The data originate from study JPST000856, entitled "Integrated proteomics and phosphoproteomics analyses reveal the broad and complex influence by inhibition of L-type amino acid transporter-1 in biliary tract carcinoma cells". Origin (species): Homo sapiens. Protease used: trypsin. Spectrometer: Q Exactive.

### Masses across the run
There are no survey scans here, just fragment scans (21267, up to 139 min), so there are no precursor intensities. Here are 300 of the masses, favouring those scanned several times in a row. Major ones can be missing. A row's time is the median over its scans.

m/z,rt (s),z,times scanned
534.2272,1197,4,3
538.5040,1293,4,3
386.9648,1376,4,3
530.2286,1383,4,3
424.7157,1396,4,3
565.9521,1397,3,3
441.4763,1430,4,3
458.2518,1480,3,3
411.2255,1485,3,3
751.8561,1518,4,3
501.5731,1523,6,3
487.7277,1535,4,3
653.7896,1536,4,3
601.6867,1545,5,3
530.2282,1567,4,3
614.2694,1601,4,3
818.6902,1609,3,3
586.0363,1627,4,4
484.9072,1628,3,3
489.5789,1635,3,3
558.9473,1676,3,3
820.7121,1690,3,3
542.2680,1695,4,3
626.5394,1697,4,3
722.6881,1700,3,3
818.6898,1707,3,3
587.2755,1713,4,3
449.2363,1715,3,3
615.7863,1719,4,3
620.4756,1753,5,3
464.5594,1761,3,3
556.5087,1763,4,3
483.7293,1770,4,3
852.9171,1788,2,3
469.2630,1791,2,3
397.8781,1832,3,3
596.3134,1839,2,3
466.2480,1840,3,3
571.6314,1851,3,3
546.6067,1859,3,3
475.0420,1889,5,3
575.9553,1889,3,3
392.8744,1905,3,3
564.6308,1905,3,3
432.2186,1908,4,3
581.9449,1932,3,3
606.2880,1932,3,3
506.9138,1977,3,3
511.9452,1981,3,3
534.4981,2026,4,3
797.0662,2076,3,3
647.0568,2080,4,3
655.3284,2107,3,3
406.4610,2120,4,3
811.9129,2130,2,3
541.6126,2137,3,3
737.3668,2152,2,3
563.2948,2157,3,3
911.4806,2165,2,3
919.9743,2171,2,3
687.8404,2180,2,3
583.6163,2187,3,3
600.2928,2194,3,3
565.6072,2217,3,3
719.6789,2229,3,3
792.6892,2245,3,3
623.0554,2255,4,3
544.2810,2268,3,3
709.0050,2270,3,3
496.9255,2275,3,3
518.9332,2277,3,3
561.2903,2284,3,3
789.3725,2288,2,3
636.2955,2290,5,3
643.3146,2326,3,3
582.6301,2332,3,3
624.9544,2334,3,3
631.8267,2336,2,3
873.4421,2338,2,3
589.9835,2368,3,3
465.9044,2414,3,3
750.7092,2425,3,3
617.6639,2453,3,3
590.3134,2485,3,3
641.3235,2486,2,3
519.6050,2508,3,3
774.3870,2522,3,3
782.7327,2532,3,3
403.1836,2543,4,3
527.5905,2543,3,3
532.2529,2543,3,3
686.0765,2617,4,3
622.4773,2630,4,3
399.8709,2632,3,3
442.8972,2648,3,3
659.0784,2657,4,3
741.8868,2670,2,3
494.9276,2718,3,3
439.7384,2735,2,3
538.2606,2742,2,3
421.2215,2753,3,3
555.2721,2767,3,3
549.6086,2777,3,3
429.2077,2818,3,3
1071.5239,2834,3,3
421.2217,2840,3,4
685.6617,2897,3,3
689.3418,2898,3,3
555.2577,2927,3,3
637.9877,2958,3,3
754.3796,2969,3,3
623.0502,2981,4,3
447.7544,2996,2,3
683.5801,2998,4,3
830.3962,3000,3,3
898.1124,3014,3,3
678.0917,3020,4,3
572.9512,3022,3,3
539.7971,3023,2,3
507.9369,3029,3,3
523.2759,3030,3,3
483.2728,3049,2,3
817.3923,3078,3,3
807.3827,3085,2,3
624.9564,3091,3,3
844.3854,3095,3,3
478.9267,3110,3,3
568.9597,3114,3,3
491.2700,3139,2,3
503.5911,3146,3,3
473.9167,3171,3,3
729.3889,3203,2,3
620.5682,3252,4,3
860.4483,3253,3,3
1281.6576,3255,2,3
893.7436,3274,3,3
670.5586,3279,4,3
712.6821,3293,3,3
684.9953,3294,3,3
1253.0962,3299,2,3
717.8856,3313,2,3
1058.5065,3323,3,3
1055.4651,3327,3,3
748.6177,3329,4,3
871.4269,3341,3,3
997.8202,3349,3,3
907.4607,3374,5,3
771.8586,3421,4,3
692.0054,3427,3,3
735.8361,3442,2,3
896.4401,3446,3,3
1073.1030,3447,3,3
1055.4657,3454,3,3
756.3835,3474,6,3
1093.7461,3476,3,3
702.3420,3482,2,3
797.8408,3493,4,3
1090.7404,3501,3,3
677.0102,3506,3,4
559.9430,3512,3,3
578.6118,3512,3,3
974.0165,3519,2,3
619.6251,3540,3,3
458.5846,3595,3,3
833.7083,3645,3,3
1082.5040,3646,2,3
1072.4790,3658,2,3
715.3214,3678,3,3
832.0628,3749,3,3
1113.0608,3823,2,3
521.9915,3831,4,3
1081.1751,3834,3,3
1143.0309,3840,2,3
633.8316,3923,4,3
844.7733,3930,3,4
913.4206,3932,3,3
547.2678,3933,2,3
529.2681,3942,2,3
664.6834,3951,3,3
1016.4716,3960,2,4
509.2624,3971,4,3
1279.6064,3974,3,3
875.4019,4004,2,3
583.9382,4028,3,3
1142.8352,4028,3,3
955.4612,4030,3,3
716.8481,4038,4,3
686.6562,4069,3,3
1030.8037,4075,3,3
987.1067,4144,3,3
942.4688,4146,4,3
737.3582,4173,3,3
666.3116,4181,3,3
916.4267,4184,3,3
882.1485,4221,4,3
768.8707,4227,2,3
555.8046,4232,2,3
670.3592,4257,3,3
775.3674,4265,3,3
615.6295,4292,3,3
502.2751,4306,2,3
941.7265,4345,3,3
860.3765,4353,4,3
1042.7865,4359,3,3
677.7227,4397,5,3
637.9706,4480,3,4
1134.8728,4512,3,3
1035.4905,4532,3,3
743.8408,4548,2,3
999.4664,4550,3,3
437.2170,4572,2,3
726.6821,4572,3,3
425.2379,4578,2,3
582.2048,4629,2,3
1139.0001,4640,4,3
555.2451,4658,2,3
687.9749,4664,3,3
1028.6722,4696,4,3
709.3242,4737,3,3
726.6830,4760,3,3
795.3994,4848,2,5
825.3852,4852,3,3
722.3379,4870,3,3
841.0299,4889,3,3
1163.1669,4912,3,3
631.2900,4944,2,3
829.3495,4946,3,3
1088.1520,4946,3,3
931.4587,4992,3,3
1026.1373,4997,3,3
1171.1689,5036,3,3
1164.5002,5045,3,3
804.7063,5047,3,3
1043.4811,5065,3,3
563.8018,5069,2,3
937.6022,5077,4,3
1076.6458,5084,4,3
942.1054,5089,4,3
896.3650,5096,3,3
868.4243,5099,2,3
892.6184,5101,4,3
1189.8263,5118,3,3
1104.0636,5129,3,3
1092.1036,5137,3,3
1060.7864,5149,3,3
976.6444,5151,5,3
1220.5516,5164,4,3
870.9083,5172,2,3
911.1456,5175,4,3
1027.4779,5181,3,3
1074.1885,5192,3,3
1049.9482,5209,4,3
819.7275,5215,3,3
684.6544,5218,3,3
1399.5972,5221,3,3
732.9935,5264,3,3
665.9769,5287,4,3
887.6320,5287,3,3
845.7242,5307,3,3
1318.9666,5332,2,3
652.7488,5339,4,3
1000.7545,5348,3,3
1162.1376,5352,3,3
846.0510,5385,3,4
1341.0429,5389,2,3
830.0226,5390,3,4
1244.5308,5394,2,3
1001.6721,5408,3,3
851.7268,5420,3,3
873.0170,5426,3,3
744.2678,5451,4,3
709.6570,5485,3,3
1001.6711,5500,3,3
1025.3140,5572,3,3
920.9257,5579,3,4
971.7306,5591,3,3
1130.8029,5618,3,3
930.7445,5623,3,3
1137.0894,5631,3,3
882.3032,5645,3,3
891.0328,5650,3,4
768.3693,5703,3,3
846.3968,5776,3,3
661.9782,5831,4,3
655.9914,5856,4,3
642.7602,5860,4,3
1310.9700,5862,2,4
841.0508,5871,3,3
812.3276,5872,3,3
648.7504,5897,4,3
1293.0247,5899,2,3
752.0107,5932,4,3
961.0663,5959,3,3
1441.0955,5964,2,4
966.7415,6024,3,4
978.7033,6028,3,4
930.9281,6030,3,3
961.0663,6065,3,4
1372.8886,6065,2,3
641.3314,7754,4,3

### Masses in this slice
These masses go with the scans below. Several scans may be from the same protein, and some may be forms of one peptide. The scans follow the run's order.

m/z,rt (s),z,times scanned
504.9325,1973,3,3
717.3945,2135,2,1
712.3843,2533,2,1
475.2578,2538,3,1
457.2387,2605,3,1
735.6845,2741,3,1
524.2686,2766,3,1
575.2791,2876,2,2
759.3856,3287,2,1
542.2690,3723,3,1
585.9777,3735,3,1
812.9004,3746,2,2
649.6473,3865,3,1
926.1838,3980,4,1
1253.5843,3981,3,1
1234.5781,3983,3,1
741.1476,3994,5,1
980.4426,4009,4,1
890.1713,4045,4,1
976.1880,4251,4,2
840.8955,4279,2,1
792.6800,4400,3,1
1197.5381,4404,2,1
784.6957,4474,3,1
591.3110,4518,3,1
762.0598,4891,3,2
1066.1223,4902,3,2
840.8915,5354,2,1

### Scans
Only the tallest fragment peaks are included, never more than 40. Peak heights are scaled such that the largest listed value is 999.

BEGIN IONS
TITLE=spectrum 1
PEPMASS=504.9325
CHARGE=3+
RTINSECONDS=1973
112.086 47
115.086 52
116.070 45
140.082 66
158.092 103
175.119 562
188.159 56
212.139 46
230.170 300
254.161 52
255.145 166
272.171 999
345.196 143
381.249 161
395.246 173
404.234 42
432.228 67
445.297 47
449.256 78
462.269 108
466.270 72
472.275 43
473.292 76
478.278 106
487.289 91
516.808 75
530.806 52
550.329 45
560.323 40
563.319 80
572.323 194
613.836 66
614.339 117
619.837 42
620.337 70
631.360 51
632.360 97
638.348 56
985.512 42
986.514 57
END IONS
Identified fragments: 175.119 [y1 +R]; 272.171 [y2 +P]; 345.196 [b1 +(tmt)-D]; 432.228 [b2 +S]; 395.246 [b3++ +K(tmt)]; 487.289 [b5++ +PS]; 530.806 [b6++ +S]; 158.092 [y1-NH3]; 254.161 [y2-H2O]; 255.145 [y2-NH3]; 572.323 [b7-H3PO4++]; 404.234 [a2]; 472.275 [precursor-H3PO4+++]; 445.297 [int(SK(tmt))]; 112.086 [imm. R-NH3]; 230.170 [tag ion]
What it could be:
#1 (tmt)-DSK(tmt)PSST(ph)PR (probable)
From: Nucleophosmin (NPM1, P06748)

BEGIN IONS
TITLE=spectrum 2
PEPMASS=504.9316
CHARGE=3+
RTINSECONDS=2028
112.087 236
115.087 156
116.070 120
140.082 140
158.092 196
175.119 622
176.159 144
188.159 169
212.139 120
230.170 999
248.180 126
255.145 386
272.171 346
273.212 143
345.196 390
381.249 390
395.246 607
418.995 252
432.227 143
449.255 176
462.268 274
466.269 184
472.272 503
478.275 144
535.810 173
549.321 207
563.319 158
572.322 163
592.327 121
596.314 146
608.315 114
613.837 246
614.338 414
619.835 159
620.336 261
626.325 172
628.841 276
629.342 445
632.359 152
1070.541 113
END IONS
Same precursor as scan 1. The peaks in common include scan 1's b1, b2, b3++, y1 and y2.
Identified fragments: 175.119 [y1 +R]; 272.171 [y2 +P]; 345.196 [b1 +(tmt)-D]; 432.227 [b2 +S]; 395.246 [b3++ +K(tmt)]; 158.092 [y1-NH3]; 255.145 [y2-NH3]; 626.325 [y6-H3PO4]; 535.810 [y8-H3PO4++]; 572.322 [b7-H3PO4++]; 472.272 [precursor-H3PO4+++]; 112.087 [imm. R-NH3]; 230.170 [tag ion]
What it could be:
#1 (tmt)-DSK(tmt)PSST(ph)PR (likely)
#2 (tmt)-DSK(tmt)PS(ph)STPR (unlikely)
#3 (tmt)-DSK(tmt)PSS(ph)TPR (unlikely)
From: Nucleophosmin (NPM1, P06748)

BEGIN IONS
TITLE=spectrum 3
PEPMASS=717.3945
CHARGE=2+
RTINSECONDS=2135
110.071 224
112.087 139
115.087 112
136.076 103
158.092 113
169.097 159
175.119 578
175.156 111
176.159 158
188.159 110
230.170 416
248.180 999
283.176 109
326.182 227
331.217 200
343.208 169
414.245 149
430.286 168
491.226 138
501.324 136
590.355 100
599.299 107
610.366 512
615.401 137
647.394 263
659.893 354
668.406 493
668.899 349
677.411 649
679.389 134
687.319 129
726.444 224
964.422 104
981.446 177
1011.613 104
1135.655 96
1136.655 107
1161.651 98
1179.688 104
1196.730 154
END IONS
Identified fragments: 175.119 [y1 +R]; 343.208 [y3 +PA]; 414.245 [y4 +A]; 610.366 [y6 +PV]; 331.217 [b1 +(tmt)-T]; 430.286 [b2 +V]; 501.324 [b3 +A]; 158.092 [y1-NH3]; 326.182 [y3-NH3]; 679.389 [y7-H3PO4]; 726.444 [b5-H3PO4]; 668.406 [precursor-H3PO4++]; 112.087 [imm. R-NH3]; 230.170 [tag ion]
What it could be:
#1 (tmt)-TVARS(ph)PVAPAR (confident)
From: Transcription factor MafG (MAFG, O15525)

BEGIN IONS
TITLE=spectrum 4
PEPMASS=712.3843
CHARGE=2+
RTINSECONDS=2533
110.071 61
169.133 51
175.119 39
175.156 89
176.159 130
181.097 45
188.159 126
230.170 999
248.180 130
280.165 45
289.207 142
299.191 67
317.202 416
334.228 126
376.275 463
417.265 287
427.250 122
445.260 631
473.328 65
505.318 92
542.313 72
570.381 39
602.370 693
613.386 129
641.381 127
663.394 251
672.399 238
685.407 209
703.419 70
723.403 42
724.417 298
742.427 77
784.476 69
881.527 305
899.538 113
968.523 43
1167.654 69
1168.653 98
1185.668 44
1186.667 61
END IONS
Identified fragments: 376.275 [y1 +K(tmt)]; 505.318 [y2 +E]; 602.370 [y3 +P]; 317.202 [b1 +(tmt)-S]; 445.260 [b2 +Q]; 542.313 [b3 +P]; 641.381 [b4 +V]; 685.407 [y4-H3PO4]; 784.476 [y5-H3PO4]; 881.527 [y6-H3PO4]; 427.250 [b2-H2O]; 724.417 [b5-H3PO4]; 289.207 [a1]; 417.265 [a2]; 613.386 [a4]; 663.394 [precursor-H3PO4++]; 230.170 [tag ion]
What it could be:
#1 (tmt)-SQPVT(ph)PEK(tmt) (confident)
From: Telomeric repeat-binding factor 1 (TERF1, P54274)

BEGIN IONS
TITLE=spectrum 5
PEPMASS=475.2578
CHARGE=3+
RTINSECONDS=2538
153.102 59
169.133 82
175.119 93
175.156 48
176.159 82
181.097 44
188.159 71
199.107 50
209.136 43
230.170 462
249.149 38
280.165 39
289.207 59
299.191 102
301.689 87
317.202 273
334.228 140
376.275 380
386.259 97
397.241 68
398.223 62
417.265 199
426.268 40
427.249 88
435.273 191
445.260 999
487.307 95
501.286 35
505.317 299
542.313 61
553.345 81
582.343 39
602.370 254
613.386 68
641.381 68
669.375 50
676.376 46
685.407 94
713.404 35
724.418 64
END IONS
Same neutral mass as scan 4, in a different charge state and at about the same time. The peaks in common include that scan's b1, b2, b3, b4, y1, y2 and y3.
Identified fragments: 376.275 [y1 +K(tmt)]; 505.317 [y2 +E]; 602.370 [y3 +P]; 301.689 [y3++]; 317.202 [b1 +(tmt)-S]; 445.260 [b2 +Q]; 542.313 [b3 +P]; 641.381 [b4 +V]; 487.307 [y2-H2O]; 685.407 [y4-H3PO4]; 427.249 [b2-H2O]; 724.418 [b5-H3PO4]; 289.207 [a1]; 417.265 [a2]; 613.386 [a4]; 230.170 [tag ion]
What it could be:
#1 (tmt)-SQPVT(ph)PEK(tmt) (confident)
From: Telomeric repeat-binding factor 1 (TERF1, P54274)

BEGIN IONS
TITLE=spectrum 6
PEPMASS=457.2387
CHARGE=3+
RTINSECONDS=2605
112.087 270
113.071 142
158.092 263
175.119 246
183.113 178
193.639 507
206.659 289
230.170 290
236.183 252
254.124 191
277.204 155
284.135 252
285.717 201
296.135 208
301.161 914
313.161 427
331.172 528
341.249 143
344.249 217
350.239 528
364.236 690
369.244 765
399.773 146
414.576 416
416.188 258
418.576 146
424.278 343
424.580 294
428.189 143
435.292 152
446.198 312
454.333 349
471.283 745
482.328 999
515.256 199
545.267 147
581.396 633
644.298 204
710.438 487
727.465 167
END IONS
Identified fragments: 175.119 [y1 +R]; 193.639 [b1++ +(tmt)-R]; 727.465 [b4 +LVE]; 364.236 [b4++]; 471.283 [b6++ +VD]; 158.092 [y1-NH3]; 331.172 [y3-H3PO4]; 446.198 [y4-H3PO4]; 545.267 [y5-H3PO4]; 482.328 [b2-NH3]; 581.396 [b3-NH3]; 710.438 [b4-NH3]; 424.580 [precursor-H3PO4+++]; 112.087 [imm. R-NH3]; 230.170 [tag ion]
What it could be:
#1 (tmt)-RLVEVDSS(ph)R (likely)
#2 (tmt)-RLVEVDS(ph)SR (unlikely)
From: Lamin-B2 (LMNB2, Q03252)

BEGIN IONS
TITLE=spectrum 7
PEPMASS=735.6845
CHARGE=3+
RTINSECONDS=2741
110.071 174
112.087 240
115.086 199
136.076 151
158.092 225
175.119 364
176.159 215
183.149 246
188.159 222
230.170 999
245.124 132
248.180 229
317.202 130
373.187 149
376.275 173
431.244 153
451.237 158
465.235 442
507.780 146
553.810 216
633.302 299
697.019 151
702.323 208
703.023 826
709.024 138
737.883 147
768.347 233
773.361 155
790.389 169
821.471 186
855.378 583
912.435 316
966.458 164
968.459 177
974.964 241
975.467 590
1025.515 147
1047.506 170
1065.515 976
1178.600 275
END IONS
Identified fragments: 175.119 [y1 +R]; 768.347 [y8]; 855.378 [y9 +S]; 968.459 [y10 +I]; 1065.515 [y11 +P]; 1178.600 [y12 +L]; 317.202 [b1 +(tmt)-S]; 431.244 [b2 +N]; 633.302 [b4 +SD]; 158.092 [y1-NH3]; 245.124 [y2-NH3]; 1047.506 [y11-H2O]; 737.883 [y15-H3PO4++]; 702.323 [b5-H3PO4]; 773.361 [b6-H3PO4]; 465.235 [b7-H3PO4++]; 703.023 [precursor-H3PO4+++]; 112.087 [imm. R-NH3]; 230.170 [tag ion]
What it could be:
#1 (tmt)-SNSDS(ph)ARLPISSGSTSSSR (confident)
From: Adhesion G-protein coupled receptor G1 (ADGRG1, Q9Y653)

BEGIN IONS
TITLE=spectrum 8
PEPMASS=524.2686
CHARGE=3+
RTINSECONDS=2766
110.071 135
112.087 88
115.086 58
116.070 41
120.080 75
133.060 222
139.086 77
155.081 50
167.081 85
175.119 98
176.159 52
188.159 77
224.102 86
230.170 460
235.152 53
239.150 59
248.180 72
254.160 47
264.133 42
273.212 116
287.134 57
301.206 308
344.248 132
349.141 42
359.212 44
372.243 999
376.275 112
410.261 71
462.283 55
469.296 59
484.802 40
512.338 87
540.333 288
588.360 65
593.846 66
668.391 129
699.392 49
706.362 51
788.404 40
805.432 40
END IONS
Identified fragments: 133.060 [y1 +N]; 287.134 [y3 +PG]; 301.206 [b1 +(tmt)-A]; 372.243 [b2 +A]; 469.296 [b3 +P]; 540.333 [b4 +A]; 668.391 [b5 +Q]; 462.283 [b7++ +VR]; 706.362 [y7-H3PO4]; 805.432 [y8-H3PO4]; 593.846 [b10-H3PO4++]; 273.212 [a1]; 344.248 [a2]; 512.338 [a4]; 155.081 [int(PG)]; 254.160 [int(RP)]; 112.087 [imm. R-NH3]; 230.170 [tag ion]
What it could be:
#1 (tmt)-AAPAQVRPPS(ph)PGN (confident)
From: Ensconsin (MAP7, Q14244)

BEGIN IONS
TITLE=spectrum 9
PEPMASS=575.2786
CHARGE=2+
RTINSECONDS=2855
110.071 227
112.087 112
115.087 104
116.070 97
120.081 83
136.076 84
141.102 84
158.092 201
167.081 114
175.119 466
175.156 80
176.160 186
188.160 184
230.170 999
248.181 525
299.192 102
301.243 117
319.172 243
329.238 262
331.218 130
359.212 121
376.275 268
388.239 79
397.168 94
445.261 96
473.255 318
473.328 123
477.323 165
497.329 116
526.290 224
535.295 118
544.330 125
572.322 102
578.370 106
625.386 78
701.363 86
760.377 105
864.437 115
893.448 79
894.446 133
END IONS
Identified fragments: 175.119 [y1 +R]; 331.218 [b1 +(tmt)-T]; 388.239 [b2 +G]; 158.092 [y1-NH3]; 526.290 [precursor-H3PO4++]; 112.087 [imm. R-NH3]; 120.081 [imm. F]; 230.170 [tag ion]
What it could be:
#1 (tmt)-TGS(ph)SFSVR (possible)
#2 (tmt)-TGSS(ph)FSVR (unlikely)
#3 (tmt)-TGSSFS(ph)VR (unlikely)
From: Acyl-coenzyme A thioesterase 8 (ACOT8, O14734)

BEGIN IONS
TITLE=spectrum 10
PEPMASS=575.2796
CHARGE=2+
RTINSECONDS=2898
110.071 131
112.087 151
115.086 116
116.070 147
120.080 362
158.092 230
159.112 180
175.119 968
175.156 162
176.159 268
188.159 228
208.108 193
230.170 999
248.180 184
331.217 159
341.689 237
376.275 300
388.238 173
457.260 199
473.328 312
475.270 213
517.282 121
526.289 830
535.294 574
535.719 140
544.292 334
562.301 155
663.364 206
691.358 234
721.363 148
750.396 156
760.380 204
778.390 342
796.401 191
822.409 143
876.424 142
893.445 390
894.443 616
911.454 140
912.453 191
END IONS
Identified fragments: 175.119 [y1 +R]; 331.217 [b1 +(tmt)-T]; 388.238 [b2 +G]; 475.270 [b3 +S]; 562.301 [b4 +S]; 158.092 [y1-NH3]; 721.363 [y7-H3PO4]; 457.260 [b3-H2O]; 544.292 [b4-H2O]; 691.358 [b5-H2O]; 778.390 [b6-H3PO4]; 526.289 [precursor-H3PO4++]; 112.087 [imm. R-NH3]; 120.080 [imm. F]; 230.170 [tag ion]
What it could be:
#1 (tmt)-TGSSFS(ph)VR (likely)
#2 (tmt)-TGSS(ph)FSVR (unlikely)
From: Acyl-coenzyme A thioesterase 8 (ACOT8, O14734)

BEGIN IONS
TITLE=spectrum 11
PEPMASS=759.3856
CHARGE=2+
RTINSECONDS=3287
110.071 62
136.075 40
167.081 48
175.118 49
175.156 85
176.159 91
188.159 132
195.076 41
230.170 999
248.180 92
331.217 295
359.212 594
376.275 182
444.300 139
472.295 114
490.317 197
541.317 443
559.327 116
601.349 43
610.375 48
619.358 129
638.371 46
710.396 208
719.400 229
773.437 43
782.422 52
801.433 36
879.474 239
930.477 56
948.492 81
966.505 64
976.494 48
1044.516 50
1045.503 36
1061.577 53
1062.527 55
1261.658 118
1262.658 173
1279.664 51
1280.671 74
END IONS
Identified fragments: 376.275 [y1 +K(tmt)]; 490.317 [y2 +N]; 619.358 [y3 +E]; 782.422 [y4 +Y]; 879.474 [y5 +P]; 359.212 [b1 +(tmt)-E]; 472.295 [b2 +I]; 601.349 [y3-H2O]; 948.492 [y6-H3PO4]; 1061.577 [y7-H3PO4]; 541.317 [b3-H3PO4]; 638.371 [b4-H3PO4]; 801.433 [b5-H3PO4]; 930.477 [b6-H3PO4]; 1044.516 [b7-H3PO4]; 331.217 [a1]; 444.300 [a2]; 710.396 [precursor-H3PO4++]; 136.075 [imm. Y]; 230.170 [tag ion]
What it could be:
#1 (tmt)-EIS(ph)PYENK(tmt) (confident)
From: Outer kinetochore KNL1 complex subunit KNL1 (KNL1, Q8NG31)

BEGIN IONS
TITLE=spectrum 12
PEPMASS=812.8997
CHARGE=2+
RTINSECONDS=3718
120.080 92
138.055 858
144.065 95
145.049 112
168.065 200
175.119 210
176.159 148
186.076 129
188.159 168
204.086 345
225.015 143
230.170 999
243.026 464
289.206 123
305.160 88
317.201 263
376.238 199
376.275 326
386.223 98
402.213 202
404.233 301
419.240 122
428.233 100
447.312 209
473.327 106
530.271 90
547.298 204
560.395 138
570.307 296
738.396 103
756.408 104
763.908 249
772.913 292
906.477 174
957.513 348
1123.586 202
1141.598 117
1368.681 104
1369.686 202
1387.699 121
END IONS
Identified fragments: 175.119 [y1 +R]; 419.240 [y3 +PF]; 547.298 [y4 +Q]; 957.513 [y8]; 317.201 [b1 +(tmt)-S]; 404.233 [b2 +S]; 305.160 [y2-NH3]; 402.213 [y3-NH3]; 530.271 [y4-NH3]; 1123.586 [y10-H3PO4]; 386.223 [b2-H2O]; 570.307 [b4-H3PO4]; 738.396 [b6-H3PO4]; 289.206 [a1]; 376.238 [a2]; 763.908 [precursor-H3PO4++]; 120.080 [imm. F]; 230.170 [tag ion]
What it could be:
#1 (tmt)-SSPS(ph)PALEQPFR (probable)
#2 (tmt)-SS(ph)PSPALEQPFR (unlikely)
From: Synergin gamma (SYNRG, Q9UMZ2)

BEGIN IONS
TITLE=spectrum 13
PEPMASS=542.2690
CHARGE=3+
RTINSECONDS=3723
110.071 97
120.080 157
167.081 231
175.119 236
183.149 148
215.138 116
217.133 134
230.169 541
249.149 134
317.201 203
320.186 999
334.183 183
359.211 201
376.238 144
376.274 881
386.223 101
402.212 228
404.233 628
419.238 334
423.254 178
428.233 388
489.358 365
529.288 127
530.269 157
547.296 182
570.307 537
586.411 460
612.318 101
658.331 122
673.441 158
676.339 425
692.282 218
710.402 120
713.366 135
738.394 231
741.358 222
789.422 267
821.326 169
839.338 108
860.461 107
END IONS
Same neutral mass as scan 12, in a different charge state and at about the same time. Recurring here: that scan's b1, b2, y1, y3 and y4.
Identified fragments: 175.119 [y1 +R]; 419.238 [y3 +PF]; 547.296 [y4 +Q]; 676.339 [y5 +E]; 789.422 [y6 +L]; 860.461 [y7 +A]; 317.201 [b1 +(tmt)-S]; 404.233 [b2 +S]; 402.212 [y3-NH3]; 529.288 [y4-H2O]; 530.269 [y4-NH3]; 658.331 [y5-H2O]; 386.223 [b2-H2O]; 570.307 [b4-H3PO4]; 738.394 [b6-H3PO4]; 376.238 [a2]; 120.080 [imm. F]; 230.169 [tag ion]
What it could be:
#1 (tmt)-SSPS(ph)PALEQPFR (confident)
From: Synergin gamma (SYNRG, Q9UMZ2)

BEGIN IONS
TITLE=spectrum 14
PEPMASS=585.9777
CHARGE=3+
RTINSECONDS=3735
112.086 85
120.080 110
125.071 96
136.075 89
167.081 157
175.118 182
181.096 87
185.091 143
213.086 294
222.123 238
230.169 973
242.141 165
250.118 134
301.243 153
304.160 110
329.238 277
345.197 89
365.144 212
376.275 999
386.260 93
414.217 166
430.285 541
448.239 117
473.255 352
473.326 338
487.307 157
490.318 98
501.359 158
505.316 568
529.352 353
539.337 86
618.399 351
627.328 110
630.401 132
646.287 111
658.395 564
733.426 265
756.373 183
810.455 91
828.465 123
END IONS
Identified fragments: 376.275 [y1 +K(tmt)]; 505.316 [y2 +E]; 618.399 [y3 +L]; 733.426 [y4 +D]; 329.238 [b1 +(tmt)-V]; 430.285 [b2 +T]; 529.352 [b3 +V]; 658.395 [b4 +E]; 487.307 [y2-H2O]; 828.465 [b6-H3PO4]; 301.243 [a1]; 501.359 [a3]; 630.401 [a4]; 185.091 [int(PD-CO)]; 213.086 [int(PD)]; 230.169 [tag ion]
What it could be:
#1 (tmt)-VTVEST(ph)PDLEK(tmt) (likely)
#2 (tmt)-VTVES(ph)TPDLEK(tmt) (unlikely)
From: Ensconsin (MAP7, Q14244)

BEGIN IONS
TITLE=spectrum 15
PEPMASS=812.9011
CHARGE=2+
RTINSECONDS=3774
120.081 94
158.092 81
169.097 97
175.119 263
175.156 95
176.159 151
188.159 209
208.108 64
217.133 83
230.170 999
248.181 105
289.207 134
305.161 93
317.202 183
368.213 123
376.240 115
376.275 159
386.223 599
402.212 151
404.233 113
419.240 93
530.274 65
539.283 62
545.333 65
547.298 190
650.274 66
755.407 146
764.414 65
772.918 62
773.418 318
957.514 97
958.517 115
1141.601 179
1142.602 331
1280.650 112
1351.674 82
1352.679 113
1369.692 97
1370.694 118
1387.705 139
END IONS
Same neutral mass as scan 13, in a different charge state. A modification may sit on another residue here, which would move the fragments between the two sites. The peaks in common include that scan's b1, y1, y3 and y4.
Identified fragments: 175.119 [y1 +R]; 419.240 [y3 +PF]; 547.298 [y4 +Q]; 957.514 [y8]; 1141.601 [y10 +PS]; 317.202 [b1 +(tmt)-S]; 158.092 [y1-NH3]; 305.161 [y2-NH3]; 402.212 [y3-NH3]; 530.274 [y4-NH3]; 386.223 [b2-H3PO4]; 650.274 [b4-H2O]; 289.207 [a1]; 539.283 [int(PALEQ)]; 120.081 [imm. F]; 230.170 [tag ion]; 958.517 [y8 M+1]
What it could be:
#1 (tmt)-SS(ph)PSPALEQPFR (probable)
From: Synergin gamma (SYNRG, Q9UMZ2)

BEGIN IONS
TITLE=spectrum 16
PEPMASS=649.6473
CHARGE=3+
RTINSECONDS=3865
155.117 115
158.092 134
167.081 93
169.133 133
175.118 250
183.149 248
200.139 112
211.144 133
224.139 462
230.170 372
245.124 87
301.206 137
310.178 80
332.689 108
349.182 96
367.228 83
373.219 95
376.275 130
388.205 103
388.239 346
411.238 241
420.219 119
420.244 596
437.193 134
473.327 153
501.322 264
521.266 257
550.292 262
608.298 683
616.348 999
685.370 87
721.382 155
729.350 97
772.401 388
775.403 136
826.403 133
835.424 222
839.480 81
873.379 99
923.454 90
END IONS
Identified fragments: 175.118 [y1 +R]; 349.182 [y3 +SS]; 420.219 [y4 +A]; 521.266 [y5 +T]; 608.298 [y6 +S]; 721.382 [y7 +L]; 835.424 [y8 +N]; 301.206 [b1 +(tmt)-A]; 388.239 [b2 +S]; 501.322 [b3 +I]; 616.348 [b4 +D]; 158.092 [y1-NH3]; 245.124 [y2-NH3]; 685.370 [b5-H3PO4]; 772.401 [b6-H3PO4]; 473.327 [a3]; 230.170 [tag ion]
What it could be:
#1 (tmt)-ASIDS(ph)SLENLSTASSR (possible)
#2 (tmt)-ASIDSS(ph)LENLSTASSR (possible)
From: Isoform 2 of Ras GTPase-activating protein nGAP (RASAL2, Q9UJF2-2) (or a close relative)

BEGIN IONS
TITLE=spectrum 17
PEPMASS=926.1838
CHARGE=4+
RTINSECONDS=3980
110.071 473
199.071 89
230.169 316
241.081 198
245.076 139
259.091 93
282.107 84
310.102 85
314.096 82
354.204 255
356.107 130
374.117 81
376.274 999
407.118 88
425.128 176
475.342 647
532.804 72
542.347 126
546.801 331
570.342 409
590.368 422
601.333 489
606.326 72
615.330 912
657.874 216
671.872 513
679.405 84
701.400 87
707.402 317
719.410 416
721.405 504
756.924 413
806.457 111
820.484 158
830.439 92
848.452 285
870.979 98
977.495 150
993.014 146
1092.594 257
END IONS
Identified fragments: 376.274 [y1 +K(tmt)]; 475.342 [y2 +V]; 590.368 [y3 +D]; 719.410 [y4 +E]; 848.452 [y5 +E]; 977.495 [y6 +E]; 570.342 [b4]; 707.402 [b5 +H]; 354.204 [b5++]; 820.484 [b6 +I]; 1092.594 [b9 +SGQ]; 546.801 [b9++]; 615.330 [b10++ +H]; 671.872 [b11++ +L]; 721.405 [b12++ +V]; 756.924 [b13++ +A]; 806.457 [b14++ +V]; 870.979 [b15++ +E]; 993.014 [b17++ +ED]; 701.400 [y4-H2O]; 830.439 [y5-H2O]; 606.326 [b10-H2O++]; 542.347 [a4]; 679.405 [a5]; 241.081 [int(EE-H2O)]; 245.076 [int(ED)]; 259.091 [int(EE)]; 356.107 [int(EED-H2O)]; 374.117 [int(EED)]; 110.071 [imm. H]; 230.169 [tag ion]
What it could be:
#1 (tmt)-SGPVHISGQHLVAVEEDAES(ph)EDEEEEDVK(tmt) (confident)
From: Nucleophosmin (NPM1, P06748)

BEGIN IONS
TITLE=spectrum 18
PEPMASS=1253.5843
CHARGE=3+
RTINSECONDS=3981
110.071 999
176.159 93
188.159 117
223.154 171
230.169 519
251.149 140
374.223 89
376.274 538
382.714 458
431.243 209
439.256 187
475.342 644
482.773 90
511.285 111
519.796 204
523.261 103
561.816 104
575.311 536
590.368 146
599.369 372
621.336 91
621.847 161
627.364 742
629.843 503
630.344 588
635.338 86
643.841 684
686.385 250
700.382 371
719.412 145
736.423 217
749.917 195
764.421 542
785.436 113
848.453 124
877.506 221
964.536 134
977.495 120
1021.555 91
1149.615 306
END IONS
Relative to scan 17, the neutral mass is about 57.02 Da heavier. Recurring here: that scan's y1, y2, y3, y4, y5 and y6. Moved by the same mass, divided by the ion's charge: that scan's b4 to 627.364 (b5 here), b5 to 764.421 (b6 here), b5++ to 382.714 (b6++ here), b6 to 877.506 (b7 here), b9 to 1149.615 (b10 here).
Identified fragments: 376.274 [y1 +K(tmt)]; 475.342 [y2 +V]; 590.368 [y3 +D]; 719.412 [y4 +E]; 848.453 [y5 +E]; 977.495 [y6 +E]; 374.223 [b2 +(tmt)-GS]; 431.243 [b3 +G]; 627.364 [b5 +PV]; 764.421 [b6 +H]; 382.714 [b6++]; 877.506 [b7 +I]; 439.256 [b7++]; 964.536 [b8 +S]; 482.773 [b8++]; 1021.555 [b9 +G]; 511.285 [b9++]; 1149.615 [b10 +Q]; 575.311 [b10++]; 643.841 [b11++ +H]; 700.382 [b12++ +L]; 749.917 [b13++ +V]; 785.436 [b14++ +A]; 599.369 [a5]; 736.423 [a6]; 223.154 [int(HI-CO)]; 251.149 [int(HI)]; 110.071 [imm. H]; 230.169 [tag ion]
What it could be:
#1 (tmt)-GSGPVHISGQHLVAVEEDAES(ph)EDEEEEDVK(tmt) (confident)
From: Nucleophosmin (NPM1, P06748)

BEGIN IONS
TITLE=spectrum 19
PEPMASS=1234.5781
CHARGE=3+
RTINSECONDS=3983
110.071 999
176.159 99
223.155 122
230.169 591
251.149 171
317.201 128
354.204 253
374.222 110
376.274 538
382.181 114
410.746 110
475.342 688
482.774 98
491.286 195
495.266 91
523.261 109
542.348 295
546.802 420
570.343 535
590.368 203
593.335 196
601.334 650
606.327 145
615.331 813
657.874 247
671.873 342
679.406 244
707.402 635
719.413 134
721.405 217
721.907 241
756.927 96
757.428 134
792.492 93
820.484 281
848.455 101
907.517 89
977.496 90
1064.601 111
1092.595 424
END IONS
The same neutral mass as scan 17, at another charge and at about the same time. Recurring here: scan 17's b12++, b13++, y1, y2, y3, y4, y5 and y6.
Identified fragments: 376.274 [y1 +K(tmt)]; 475.342 [y2 +V]; 590.368 [y3 +D]; 719.413 [y4 +E]; 848.455 [y5 +E]; 977.496 [y6 +E]; 317.201 [b1 +(tmt)-S]; 374.222 [b2 +G]; 570.343 [b4 +PV]; 707.402 [b5 +H]; 354.204 [b5++]; 820.484 [b6 +I]; 410.746 [b6++]; 907.517 [b7 +S]; 482.774 [b8++ +G]; 1092.595 [b9 +Q]; 546.802 [b9++]; 615.331 [b10++ +H]; 671.873 [b11++ +L]; 721.405 [b12++ +V]; 756.927 [b13++ +A]; 606.327 [b10-H2O++]; 542.348 [a4]; 679.406 [a5]; 792.492 [a6]; 1064.601 [a9]; 223.155 [int(HI-CO)]; 251.149 [int(HI)]; 110.071 [imm. H]; 230.169 [tag ion]; 721.907 [b12++ M+1]; 757.428 [b13++ M+1]
What it could be:
#1 (tmt)-SGPVHISGQHLVAVEEDAES(ph)EDEEEEDVK(tmt) (confident)
From: Nucleophosmin (NPM1, P06748)

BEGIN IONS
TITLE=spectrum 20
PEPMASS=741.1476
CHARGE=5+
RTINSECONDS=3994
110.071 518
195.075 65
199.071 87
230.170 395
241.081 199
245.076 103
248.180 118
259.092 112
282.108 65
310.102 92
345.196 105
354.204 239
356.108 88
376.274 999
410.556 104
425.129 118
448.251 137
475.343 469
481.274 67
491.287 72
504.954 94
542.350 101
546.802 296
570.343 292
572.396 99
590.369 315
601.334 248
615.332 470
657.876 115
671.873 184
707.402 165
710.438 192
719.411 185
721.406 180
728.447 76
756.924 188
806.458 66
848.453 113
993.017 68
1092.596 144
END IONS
The same neutral mass as scan 17, in a different charge state and at about the same time. The peaks in common include scan 17's b13++, b14++, b17++, y1, y2, y3, y4 and y5.
Identified fragments: 376.274 [y1 +K(tmt)]; 475.343 [y2 +V]; 590.369 [y3 +D]; 719.411 [y4 +E]; 848.453 [y5 +E]; 570.343 [b4]; 707.402 [b5 +H]; 354.204 [b5++]; 1092.596 [b9]; 546.802 [b9++]; 615.332 [b10++ +H]; 410.556 [b10+++]; 671.873 [b11++ +L]; 448.251 [b11+++]; 721.406 [b12++ +V]; 481.274 [b12+++]; 756.924 [b13++ +A]; 504.954 [b13+++]; 806.458 [b14++ +V]; 993.017 [b17++ +EED]; 345.196 [b5-H2O++]; 542.350 [a4]; 241.081 [int(EE-H2O)]; 245.076 [int(ED)]; 259.092 [int(EE)]; 110.071 [imm. H]; 230.170 [tag ion]
What it could be:
#1 (tmt)-SGPVHISGQHLVAVEEDAES(ph)EDEEEEDVK(tmt) (confident)
From: Nucleophosmin (NPM1, P06748)

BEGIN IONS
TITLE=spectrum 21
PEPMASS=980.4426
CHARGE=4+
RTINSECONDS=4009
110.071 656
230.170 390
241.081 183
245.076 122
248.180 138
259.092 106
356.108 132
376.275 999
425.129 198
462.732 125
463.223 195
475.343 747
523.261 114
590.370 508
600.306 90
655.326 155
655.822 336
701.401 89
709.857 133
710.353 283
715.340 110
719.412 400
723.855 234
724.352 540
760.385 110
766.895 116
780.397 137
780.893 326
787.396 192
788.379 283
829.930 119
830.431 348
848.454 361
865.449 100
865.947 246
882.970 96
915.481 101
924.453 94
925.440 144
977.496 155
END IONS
Compared with scan 18, this peptide measures about 160.01 Da heavier. Recurring here: scan 18's y1, y2, y3, y4, y5 and y6. Shifted by that mass, divided by the ion's charge: that scan's b6++ to 462.732 (b7++ here), b10++ to 655.326 (b11++ here), b11++ to 723.855 (b12++ here), b12++ to 780.397 (b13++ here), b13++ to 829.930 (b14++ here).
Identified fragments: 376.275 [y1 +K(tmt)]; 475.343 [y2 +V]; 590.370 [y3 +D]; 719.412 [y4 +E]; 848.454 [y5 +E]; 977.496 [y6 +E]; 787.396 [b6]; 924.453 [b7 +H]; 462.732 [b7++]; 655.326 [b11++]; 723.855 [b12++ +H]; 780.397 [b13++ +L]; 829.930 [b14++ +V]; 865.449 [b15++ +A]; 701.401 [y4-H2O]; 715.340 [b12-NH3++]; 241.081 [int(EE-H2O)]; 245.076 [int(ED)]; 259.092 [int(EE)]; 110.071 [imm. H]; 230.170 [tag ion]
What it could be:
#1 (tmt)-C(cam)GSGPVHISGQHLVAVEEDAES(ph)EDEEEEDVK(tmt) (probable)
From: Nucleophosmin (NPM1, P06748)

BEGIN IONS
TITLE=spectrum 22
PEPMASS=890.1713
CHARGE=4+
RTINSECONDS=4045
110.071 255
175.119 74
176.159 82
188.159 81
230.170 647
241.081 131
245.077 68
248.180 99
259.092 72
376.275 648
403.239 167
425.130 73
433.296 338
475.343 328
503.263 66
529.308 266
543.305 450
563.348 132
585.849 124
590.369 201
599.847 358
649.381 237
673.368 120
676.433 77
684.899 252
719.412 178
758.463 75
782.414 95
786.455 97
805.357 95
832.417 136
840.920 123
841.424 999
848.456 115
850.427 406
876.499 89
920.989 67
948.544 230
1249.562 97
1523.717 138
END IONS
Relative to scan 20, this peptide measures about 144.05 Da lighter. Shared peaks include scan 20's y1, y2, y3, y4 and y5. Shifted by that mass, divided by the ion's charge: that scan's b5 to 563.348 (b3 here), b9 to 948.544 (b7 here), b10++ to 543.305 (b8++ here), b11++ to 599.847 (b9++ here), b12++ to 649.381 (b10++ here).
Identified fragments: 376.275 [y1 +K(tmt)]; 475.343 [y2 +V]; 590.369 [y3 +D]; 719.412 [y4 +E]; 848.456 [y5 +E]; 563.348 [b3 +(tmt)-PVH]; 676.433 [b4 +I]; 948.544 [b7 +SGQ]; 543.305 [b8++ +H]; 599.847 [b9++ +L]; 649.381 [b10++ +V]; 684.899 [b11++ +A]; 920.989 [b15++]; 241.081 [int(EE-H2O)]; 245.077 [int(ED)]; 259.092 [int(EE)]; 110.071 [imm. H]; 230.170 [tag ion]
What it could be:
#1 (tmt)-PVHISGQHLVAVEEDAES(ph)EDEEEEDVK(tmt) (confident)
From: Nucleophosmin (NPM1, P06748)

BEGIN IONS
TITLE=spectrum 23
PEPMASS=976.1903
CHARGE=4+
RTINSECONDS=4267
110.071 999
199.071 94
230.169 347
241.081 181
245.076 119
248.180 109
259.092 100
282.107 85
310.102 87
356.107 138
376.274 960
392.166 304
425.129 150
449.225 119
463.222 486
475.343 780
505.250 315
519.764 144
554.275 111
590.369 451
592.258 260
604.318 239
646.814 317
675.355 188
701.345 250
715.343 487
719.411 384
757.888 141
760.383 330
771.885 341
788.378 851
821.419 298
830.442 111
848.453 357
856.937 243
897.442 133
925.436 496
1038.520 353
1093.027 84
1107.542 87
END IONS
Identified fragments: -
What it could be: unidentified

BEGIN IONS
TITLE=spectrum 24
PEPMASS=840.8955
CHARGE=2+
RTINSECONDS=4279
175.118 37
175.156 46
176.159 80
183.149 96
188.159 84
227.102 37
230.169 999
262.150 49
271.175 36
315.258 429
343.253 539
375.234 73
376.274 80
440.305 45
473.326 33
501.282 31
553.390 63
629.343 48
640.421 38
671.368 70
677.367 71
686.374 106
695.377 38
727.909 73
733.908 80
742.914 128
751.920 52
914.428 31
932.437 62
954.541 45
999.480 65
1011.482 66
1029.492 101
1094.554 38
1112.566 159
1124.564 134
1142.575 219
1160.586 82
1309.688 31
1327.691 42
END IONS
Identified fragments: 375.234 [y3 +SRI]; 343.253 [b1 +(tmt)-L]; 440.305 [b2 +P]; 553.390 [b3 +I]; 640.421 [b4 +S]; 271.175 [y2-NH3]; 954.541 [b8-H3PO4]; 315.258 [a1]; 230.169 [tag ion]
What it could be:
#1 (tmt)-LPISS(ph)GSTSS(ph)SRI (unlikely)
#2 (tmt)-LPISSGS(ph)TSS(ph)SRI (unlikely)
#3 (tmt)-LPISSGST(ph)SS(ph)SRI (unlikely)
#4 (tmt)-LPISS(ph)GSTS(ph)SSRI (unlikely)
From: Adhesion G-protein coupled receptor G1 (ADGRG1, Q9Y653), if the peptide is right

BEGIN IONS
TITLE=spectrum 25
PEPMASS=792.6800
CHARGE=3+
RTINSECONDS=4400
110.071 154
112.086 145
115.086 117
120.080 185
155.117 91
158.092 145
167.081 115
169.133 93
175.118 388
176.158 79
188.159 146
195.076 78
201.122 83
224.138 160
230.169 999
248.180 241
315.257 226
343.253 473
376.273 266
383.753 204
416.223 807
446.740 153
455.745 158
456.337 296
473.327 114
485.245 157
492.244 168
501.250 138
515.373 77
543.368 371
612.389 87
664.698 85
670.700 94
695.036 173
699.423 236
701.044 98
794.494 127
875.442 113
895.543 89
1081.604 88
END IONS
Identified fragments: 175.118 [y1 +R]; 416.223 [y4 +PSG]; 343.253 [b1 +(tmt)-L]; 456.337 [b2 +L]; 543.368 [b3 +S]; 158.092 [y1-NH3]; 485.245 [y5-H3PO4]; 501.250 [y9-H3PO4++]; 612.389 [b4-H2O]; 699.423 [b5-H3PO4]; 315.257 [a1]; 515.373 [a3]; 201.122 [int(LS)]; 112.086 [imm. R-NH3]; 230.169 [tag ion]
What it could be:
#1 (tmt)-LLSSS(ph)LT(ph)ADC(cam)SLRS(ph)PSGR (possible)
#2 (tmt)-LLSS(ph)SLT(ph)ADC(cam)SLRS(ph)PSGR (unlikely)
#3 (tmt)-LLSS(ph)S(ph)LTADC(cam)SLRS(ph)PSGR (unlikely)
From: N-alpha-acetyltransferase 30 (NAA30, Q147X3), if the peptide is right

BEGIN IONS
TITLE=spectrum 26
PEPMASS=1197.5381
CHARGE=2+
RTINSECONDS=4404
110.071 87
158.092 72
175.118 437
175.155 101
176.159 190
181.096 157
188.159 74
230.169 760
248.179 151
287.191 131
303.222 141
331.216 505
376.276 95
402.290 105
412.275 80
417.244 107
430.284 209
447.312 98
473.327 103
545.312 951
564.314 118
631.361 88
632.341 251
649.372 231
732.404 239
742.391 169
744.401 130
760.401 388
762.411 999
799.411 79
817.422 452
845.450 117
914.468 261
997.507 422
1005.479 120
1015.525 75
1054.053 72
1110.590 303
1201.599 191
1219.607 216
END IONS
Identified fragments: 175.118 [y1 +R]; 417.244 [y3 +LE]; 564.314 [y4 +F]; 762.411 [y6 +PT]; 331.216 [b1 +(tmt)-T]; 430.284 [b2 +V]; 545.312 [b3 +D]; 632.341 [b4 +S]; 760.401 [b5 +Q]; 817.422 [b6 +G]; 914.468 [b7 +P]; 158.092 [y1-NH3]; 744.401 [y6-H2O]; 845.450 [y7-H3PO4]; 1005.479 [y8-H3PO4]; 1201.599 [y10-H3PO4]; 412.275 [b2-H2O]; 742.391 [b5-H2O]; 799.411 [b6-H2O]; 997.507 [b8-H3PO4]; 303.222 [a1]; 402.290 [a2]; 732.404 [a5]; 230.169 [tag ion]
What it could be:
#1 (tmt)-TVDSQGPT(ph)PVC(cam)T(ph)PTFLER (probable)
From: MKI67 FHA domain-interacting nucleolar phosphoprotein (NIFK, Q9BYG3)

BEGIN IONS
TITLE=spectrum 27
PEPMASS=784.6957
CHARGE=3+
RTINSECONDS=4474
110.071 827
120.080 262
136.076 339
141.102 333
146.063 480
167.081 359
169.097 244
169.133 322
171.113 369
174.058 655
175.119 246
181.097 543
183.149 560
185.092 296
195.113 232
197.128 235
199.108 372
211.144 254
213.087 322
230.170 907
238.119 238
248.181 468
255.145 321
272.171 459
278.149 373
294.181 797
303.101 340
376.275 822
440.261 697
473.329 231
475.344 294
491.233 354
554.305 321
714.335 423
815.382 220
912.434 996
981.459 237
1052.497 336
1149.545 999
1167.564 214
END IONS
Identified fragments: 175.119 [y1 +R]; 272.171 [y2 +P]; 440.261 [y4 +PA]; 554.305 [y5 +N]; 714.335 [y6 +C(cam)]; 815.382 [y7 +T]; 912.434 [y8 +P]; 174.058 [b1 +(ac)-M]; 303.101 [b2 +E]; 255.145 [y2-NH3]; 981.459 [y9-H3PO4]; 491.233 [y9-H3PO4++]; 1052.497 [y10-H3PO4]; 1149.545 [y11-H3PO4]; 146.063 [a1]; 141.102 [int(PA-CO)]; 169.097 [int(PA)]; 169.133 [int(PV-CO)]; 171.113 [int(TP-CO)]; 181.097 [int(TP-H2O)]; 183.149 [int(PL-CO)]; 195.113 [int(PP)]; 197.128 [int(PV)]; 199.108 [int(TP)]; 211.144 [int(PL)]; 294.181 [int(PPV)]
What it could be:
#1 (ac)-METPTPLPPVPAS(ph)PTC(cam)NPAPR (confident)
From: Zinc finger and BTB domain-containing protein 9 (ZBTB9, Q96C00)

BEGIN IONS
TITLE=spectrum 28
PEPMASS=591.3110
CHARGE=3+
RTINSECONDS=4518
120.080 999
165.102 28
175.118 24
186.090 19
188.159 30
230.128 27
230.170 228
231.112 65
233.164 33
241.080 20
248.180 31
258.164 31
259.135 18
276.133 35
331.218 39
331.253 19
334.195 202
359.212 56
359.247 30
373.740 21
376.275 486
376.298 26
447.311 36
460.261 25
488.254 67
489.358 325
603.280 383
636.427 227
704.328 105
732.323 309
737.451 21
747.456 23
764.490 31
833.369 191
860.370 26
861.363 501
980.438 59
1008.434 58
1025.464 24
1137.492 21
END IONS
Identified fragments: 376.275 [y1 +K(tmt)]; 489.358 [y2 +I]; 636.427 [y3 +F]; 764.490 [y4 +Q]; 359.212 [b1 +(tmt)-E]; 488.254 [b2 +E]; 603.280 [b3 +D]; 732.323 [b4 +E]; 861.363 [b5 +E]; 1008.434 [b6 +F]; 359.247 [y1-NH3]; 747.456 [y4-NH3]; 331.218 [a1]; 460.261 [a2]; 704.328 [a4]; 833.369 [a5]; 980.438 [a6]; 276.133 [int(FQ)]; 120.080 [imm. F]; 230.170 [tag ion]
What it could be:
#1 (tmt)-EEDEEFQFIK(tmt) (confident)
From: Microfibrillar-associated protein 1 (MFAP1, P55081)

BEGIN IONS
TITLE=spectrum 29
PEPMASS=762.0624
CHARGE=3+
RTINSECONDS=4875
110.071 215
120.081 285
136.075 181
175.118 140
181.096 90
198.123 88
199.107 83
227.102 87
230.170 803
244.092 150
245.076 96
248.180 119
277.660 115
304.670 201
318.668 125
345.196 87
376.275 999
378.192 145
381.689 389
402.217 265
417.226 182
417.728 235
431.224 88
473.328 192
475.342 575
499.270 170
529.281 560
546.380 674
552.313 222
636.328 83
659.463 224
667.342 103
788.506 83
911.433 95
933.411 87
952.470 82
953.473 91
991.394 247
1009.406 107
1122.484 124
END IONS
Identified fragments: 376.275 [y1 +K(tmt)]; 475.342 [y2 +V]; 546.380 [y3 +A]; 659.463 [y4 +I]; 788.506 [y5 +E]; 529.281 [b3-H3PO4]; 1009.406 [b7-H2O]; 1122.484 [b8-H2O]; 230.170 [tag ion]
What it could be:
#1 (tmt)-ETS(ph)PESSLIQDEIAVK(tmt) (likely)
#2 (tmt)-ET(ph)SPESSLIQDEIAVK(tmt) (unlikely)
From: Microtubule-associated protein 2 (MAP2, P11137)

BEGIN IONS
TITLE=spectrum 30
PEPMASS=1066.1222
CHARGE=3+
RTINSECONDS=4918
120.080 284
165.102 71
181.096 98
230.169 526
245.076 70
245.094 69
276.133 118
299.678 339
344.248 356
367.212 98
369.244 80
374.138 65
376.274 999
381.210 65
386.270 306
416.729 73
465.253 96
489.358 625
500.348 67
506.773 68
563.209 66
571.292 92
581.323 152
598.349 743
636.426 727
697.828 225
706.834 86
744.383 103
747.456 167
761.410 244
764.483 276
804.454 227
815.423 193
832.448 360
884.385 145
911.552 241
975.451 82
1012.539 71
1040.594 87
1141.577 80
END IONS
Relative to scan 28, the neutral mass is about 1424.43 Da heavier. Recurring here: that scan's y1, y2, y3 and y4.
Identified fragments: 376.274 [y1 +K(tmt)]; 489.358 [y2 +I]; 636.426 [y3 +F]; 764.483 [y4 +Q]; 911.552 [y5 +F]; 1040.594 [y6 +E]; 386.270 [b1 +(tmt)-R]; 598.349 [b3 +PD]; 299.678 [b3++]; 761.410 [b4 +Y]; 381.210 [b4++]; 832.448 [b5 +A]; 416.729 [b5++]; 465.253 [b6++ +P]; 747.456 [y4-NH3]; 581.323 [b3-NH3]; 744.383 [b4-NH3]; 815.423 [b5-NH3]; 1012.539 [b7-CH4SO]; 1141.577 [b8-CH4SO]; 804.454 [a5]; 245.076 [int(DE)]; 245.094 [int(PM(ox))]; 276.133 [int(FQ)]; 374.138 [int(PM(ox)E)]; 120.080 [imm. F]; 230.169 [tag ion]
What it could be:
#1 (tmt)-RPDYAPM(ox)ES(ph)S(ph)DEEDEEFQFIK(tmt) (confident)
From: Microfibrillar-associated protein 1 (MFAP1, P55081)

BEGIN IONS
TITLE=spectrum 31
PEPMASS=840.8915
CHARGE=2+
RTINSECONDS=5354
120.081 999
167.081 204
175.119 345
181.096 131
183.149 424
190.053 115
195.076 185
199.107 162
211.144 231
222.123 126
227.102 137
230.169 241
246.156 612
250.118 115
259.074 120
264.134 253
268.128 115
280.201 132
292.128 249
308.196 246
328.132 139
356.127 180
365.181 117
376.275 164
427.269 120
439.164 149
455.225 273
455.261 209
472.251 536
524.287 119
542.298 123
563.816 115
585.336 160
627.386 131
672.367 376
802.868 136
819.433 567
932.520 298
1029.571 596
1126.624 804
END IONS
Identified fragments: 175.119 [y1 +R]; 246.156 [y2 +A]; 472.251 [y4 +PE]; 585.336 [y5 +L]; 672.367 [y6 +S]; 819.433 [y7 +F]; 932.520 [y8 +L]; 1029.571 [y9 +P]; 1126.624 [y10 +P]; 563.816 [y10++]; 190.053 [b1 +(ac)-M(ox)]; 455.225 [y4-NH3]; 259.074 [b2-H3PO4]; 356.127 [b3-H3PO4]; 181.096 [int(PT-H2O)]; 183.149 [int(PL-CO)]; 199.107 [int(PT)]; 211.144 [int(PL)]; 227.102 [int(PE)]; 308.196 [int(PPL)]; 542.298 [int(PPLFS)]; 120.081 [imm. F]
What it could be:
#1 (ac)-M(ox)S(ph)PTPPLFSLPEAR (probable)
#2 (ac)-M(ox)SPT(ph)PPLFSLPEAR (unlikely)
From: THO complex subunit 1 (THOC1, Q96FV9)

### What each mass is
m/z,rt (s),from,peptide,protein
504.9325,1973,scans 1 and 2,(tmt)-DSK(tmt)PSST(ph)PR,NPM1
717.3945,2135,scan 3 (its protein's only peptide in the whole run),(tmt)-TVARS(ph)PVAPAR,MAFG (rests on one peptide)
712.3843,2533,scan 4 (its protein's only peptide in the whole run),(tmt)-SQPVT(ph)PEK(tmt),TERF1 (rests on one peptide)
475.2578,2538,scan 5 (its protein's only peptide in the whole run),(tmt)-SQPVT(ph)PEK(tmt),TERF1 (rests on one peptide)
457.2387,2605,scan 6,(tmt)-RLVEVDSS(ph)R (site uncertain),LMNB2
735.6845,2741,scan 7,(tmt)-SNSDS(ph)ARLPISSGSTSSSR,ADGRG1
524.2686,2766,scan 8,(tmt)-AAPAQVRPPS(ph)PGN,MAP7
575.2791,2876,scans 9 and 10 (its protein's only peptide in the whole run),(tmt)-TGSSFS(ph)VR (site uncertain),ACOT8 (rests on one peptide)
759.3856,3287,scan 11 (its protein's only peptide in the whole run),(tmt)-EIS(ph)PYENK(tmt),KNL1 (rests on one peptide)
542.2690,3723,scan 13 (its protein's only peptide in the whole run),(tmt)-SSPS(ph)PALEQPFR,SYNRG (rests on one peptide)
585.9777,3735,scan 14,(tmt)-VTVEST(ph)PDLEK(tmt) (site uncertain),MAP7
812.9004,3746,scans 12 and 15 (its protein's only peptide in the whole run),(tmt)-SS(ph)PSPALEQPFR,SYNRG (rests on one peptide)
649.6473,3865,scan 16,(tmt)-ASIDS(ph)SLENLSTASSR (site uncertain),RASAL2 (or a close relative)
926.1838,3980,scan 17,(tmt)-SGPVHISGQHLVAVEEDAES(ph)EDEEEEDVK(tmt),NPM1
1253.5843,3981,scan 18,(tmt)-GSGPVHISGQHLVAVEEDAES(ph)EDEEEEDVK(tmt),NPM1
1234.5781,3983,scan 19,(tmt)-SGPVHISGQHLVAVEEDAES(ph)EDEEEEDVK(tmt),NPM1
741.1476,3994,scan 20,(tmt)-SGPVHISGQHLVAVEEDAES(ph)EDEEEEDVK(tmt),NPM1
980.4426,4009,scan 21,(tmt)-C(cam)GSGPVHISGQHLVAVEEDAES(ph)EDEEEEDVK(tmt),NPM1
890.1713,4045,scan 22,(tmt)-PVHISGQHLVAVEEDAES(ph)EDEEEEDVK(tmt),NPM1
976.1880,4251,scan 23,unknown,-
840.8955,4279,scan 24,(tmt)-LPISS(ph)GSTSS(ph)SRI (only a guess),"ADGRG1, if the peptide is right"
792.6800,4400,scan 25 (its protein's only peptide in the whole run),(tmt)-LLSSS(ph)LT(ph)ADC(cam)SLRS(ph)PSGR (only a guess),"NAA30, if the peptide is right (rests on one peptide)"
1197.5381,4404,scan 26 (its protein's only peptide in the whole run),(tmt)-TVDSQGPT(ph)PVC(cam)T(ph)PTFLER,NIFK (rests on one peptide)
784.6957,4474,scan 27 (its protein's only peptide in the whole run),(ac)-METPTPLPPVPAS(ph)PTC(cam)NPAPR,ZBTB9 (rests on one peptide)
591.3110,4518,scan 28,(tmt)-EEDEEFQFIK(tmt),MFAP1
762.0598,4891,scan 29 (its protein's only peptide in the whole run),(tmt)-ETS(ph)PESSLIQDEIAVK(tmt) (site uncertain),MAP2 (rests on one peptide)
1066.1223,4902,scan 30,(tmt)-RPDYAPM(ox)ES(ph)S(ph)DEEDEEFQFIK(tmt),MFAP1
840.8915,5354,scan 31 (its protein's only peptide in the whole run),(ac)-M(ox)S(ph)PTPPLFSLPEAR (site uncertain),THOC1 (rests on one peptide)

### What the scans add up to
- Scans 1, 2, 17, 18, 19, 20, 21 and 22: 5 peptides of Nucleophosmin (NPM1, P06748). These scans cover residues 104-134 and 213-221 of its 294 residues.
- Scans 8 and 14: 2 peptides of Ensconsin (MAP7, Q14244). These scans cover residues 356-368 and 668-678 of its 749 residues.
- Scans 28 and 30: 2 peptides of Microfibrillar-associated protein 1 (MFAP1, P55081). These scans cover residues 44-64 of its 439 residues.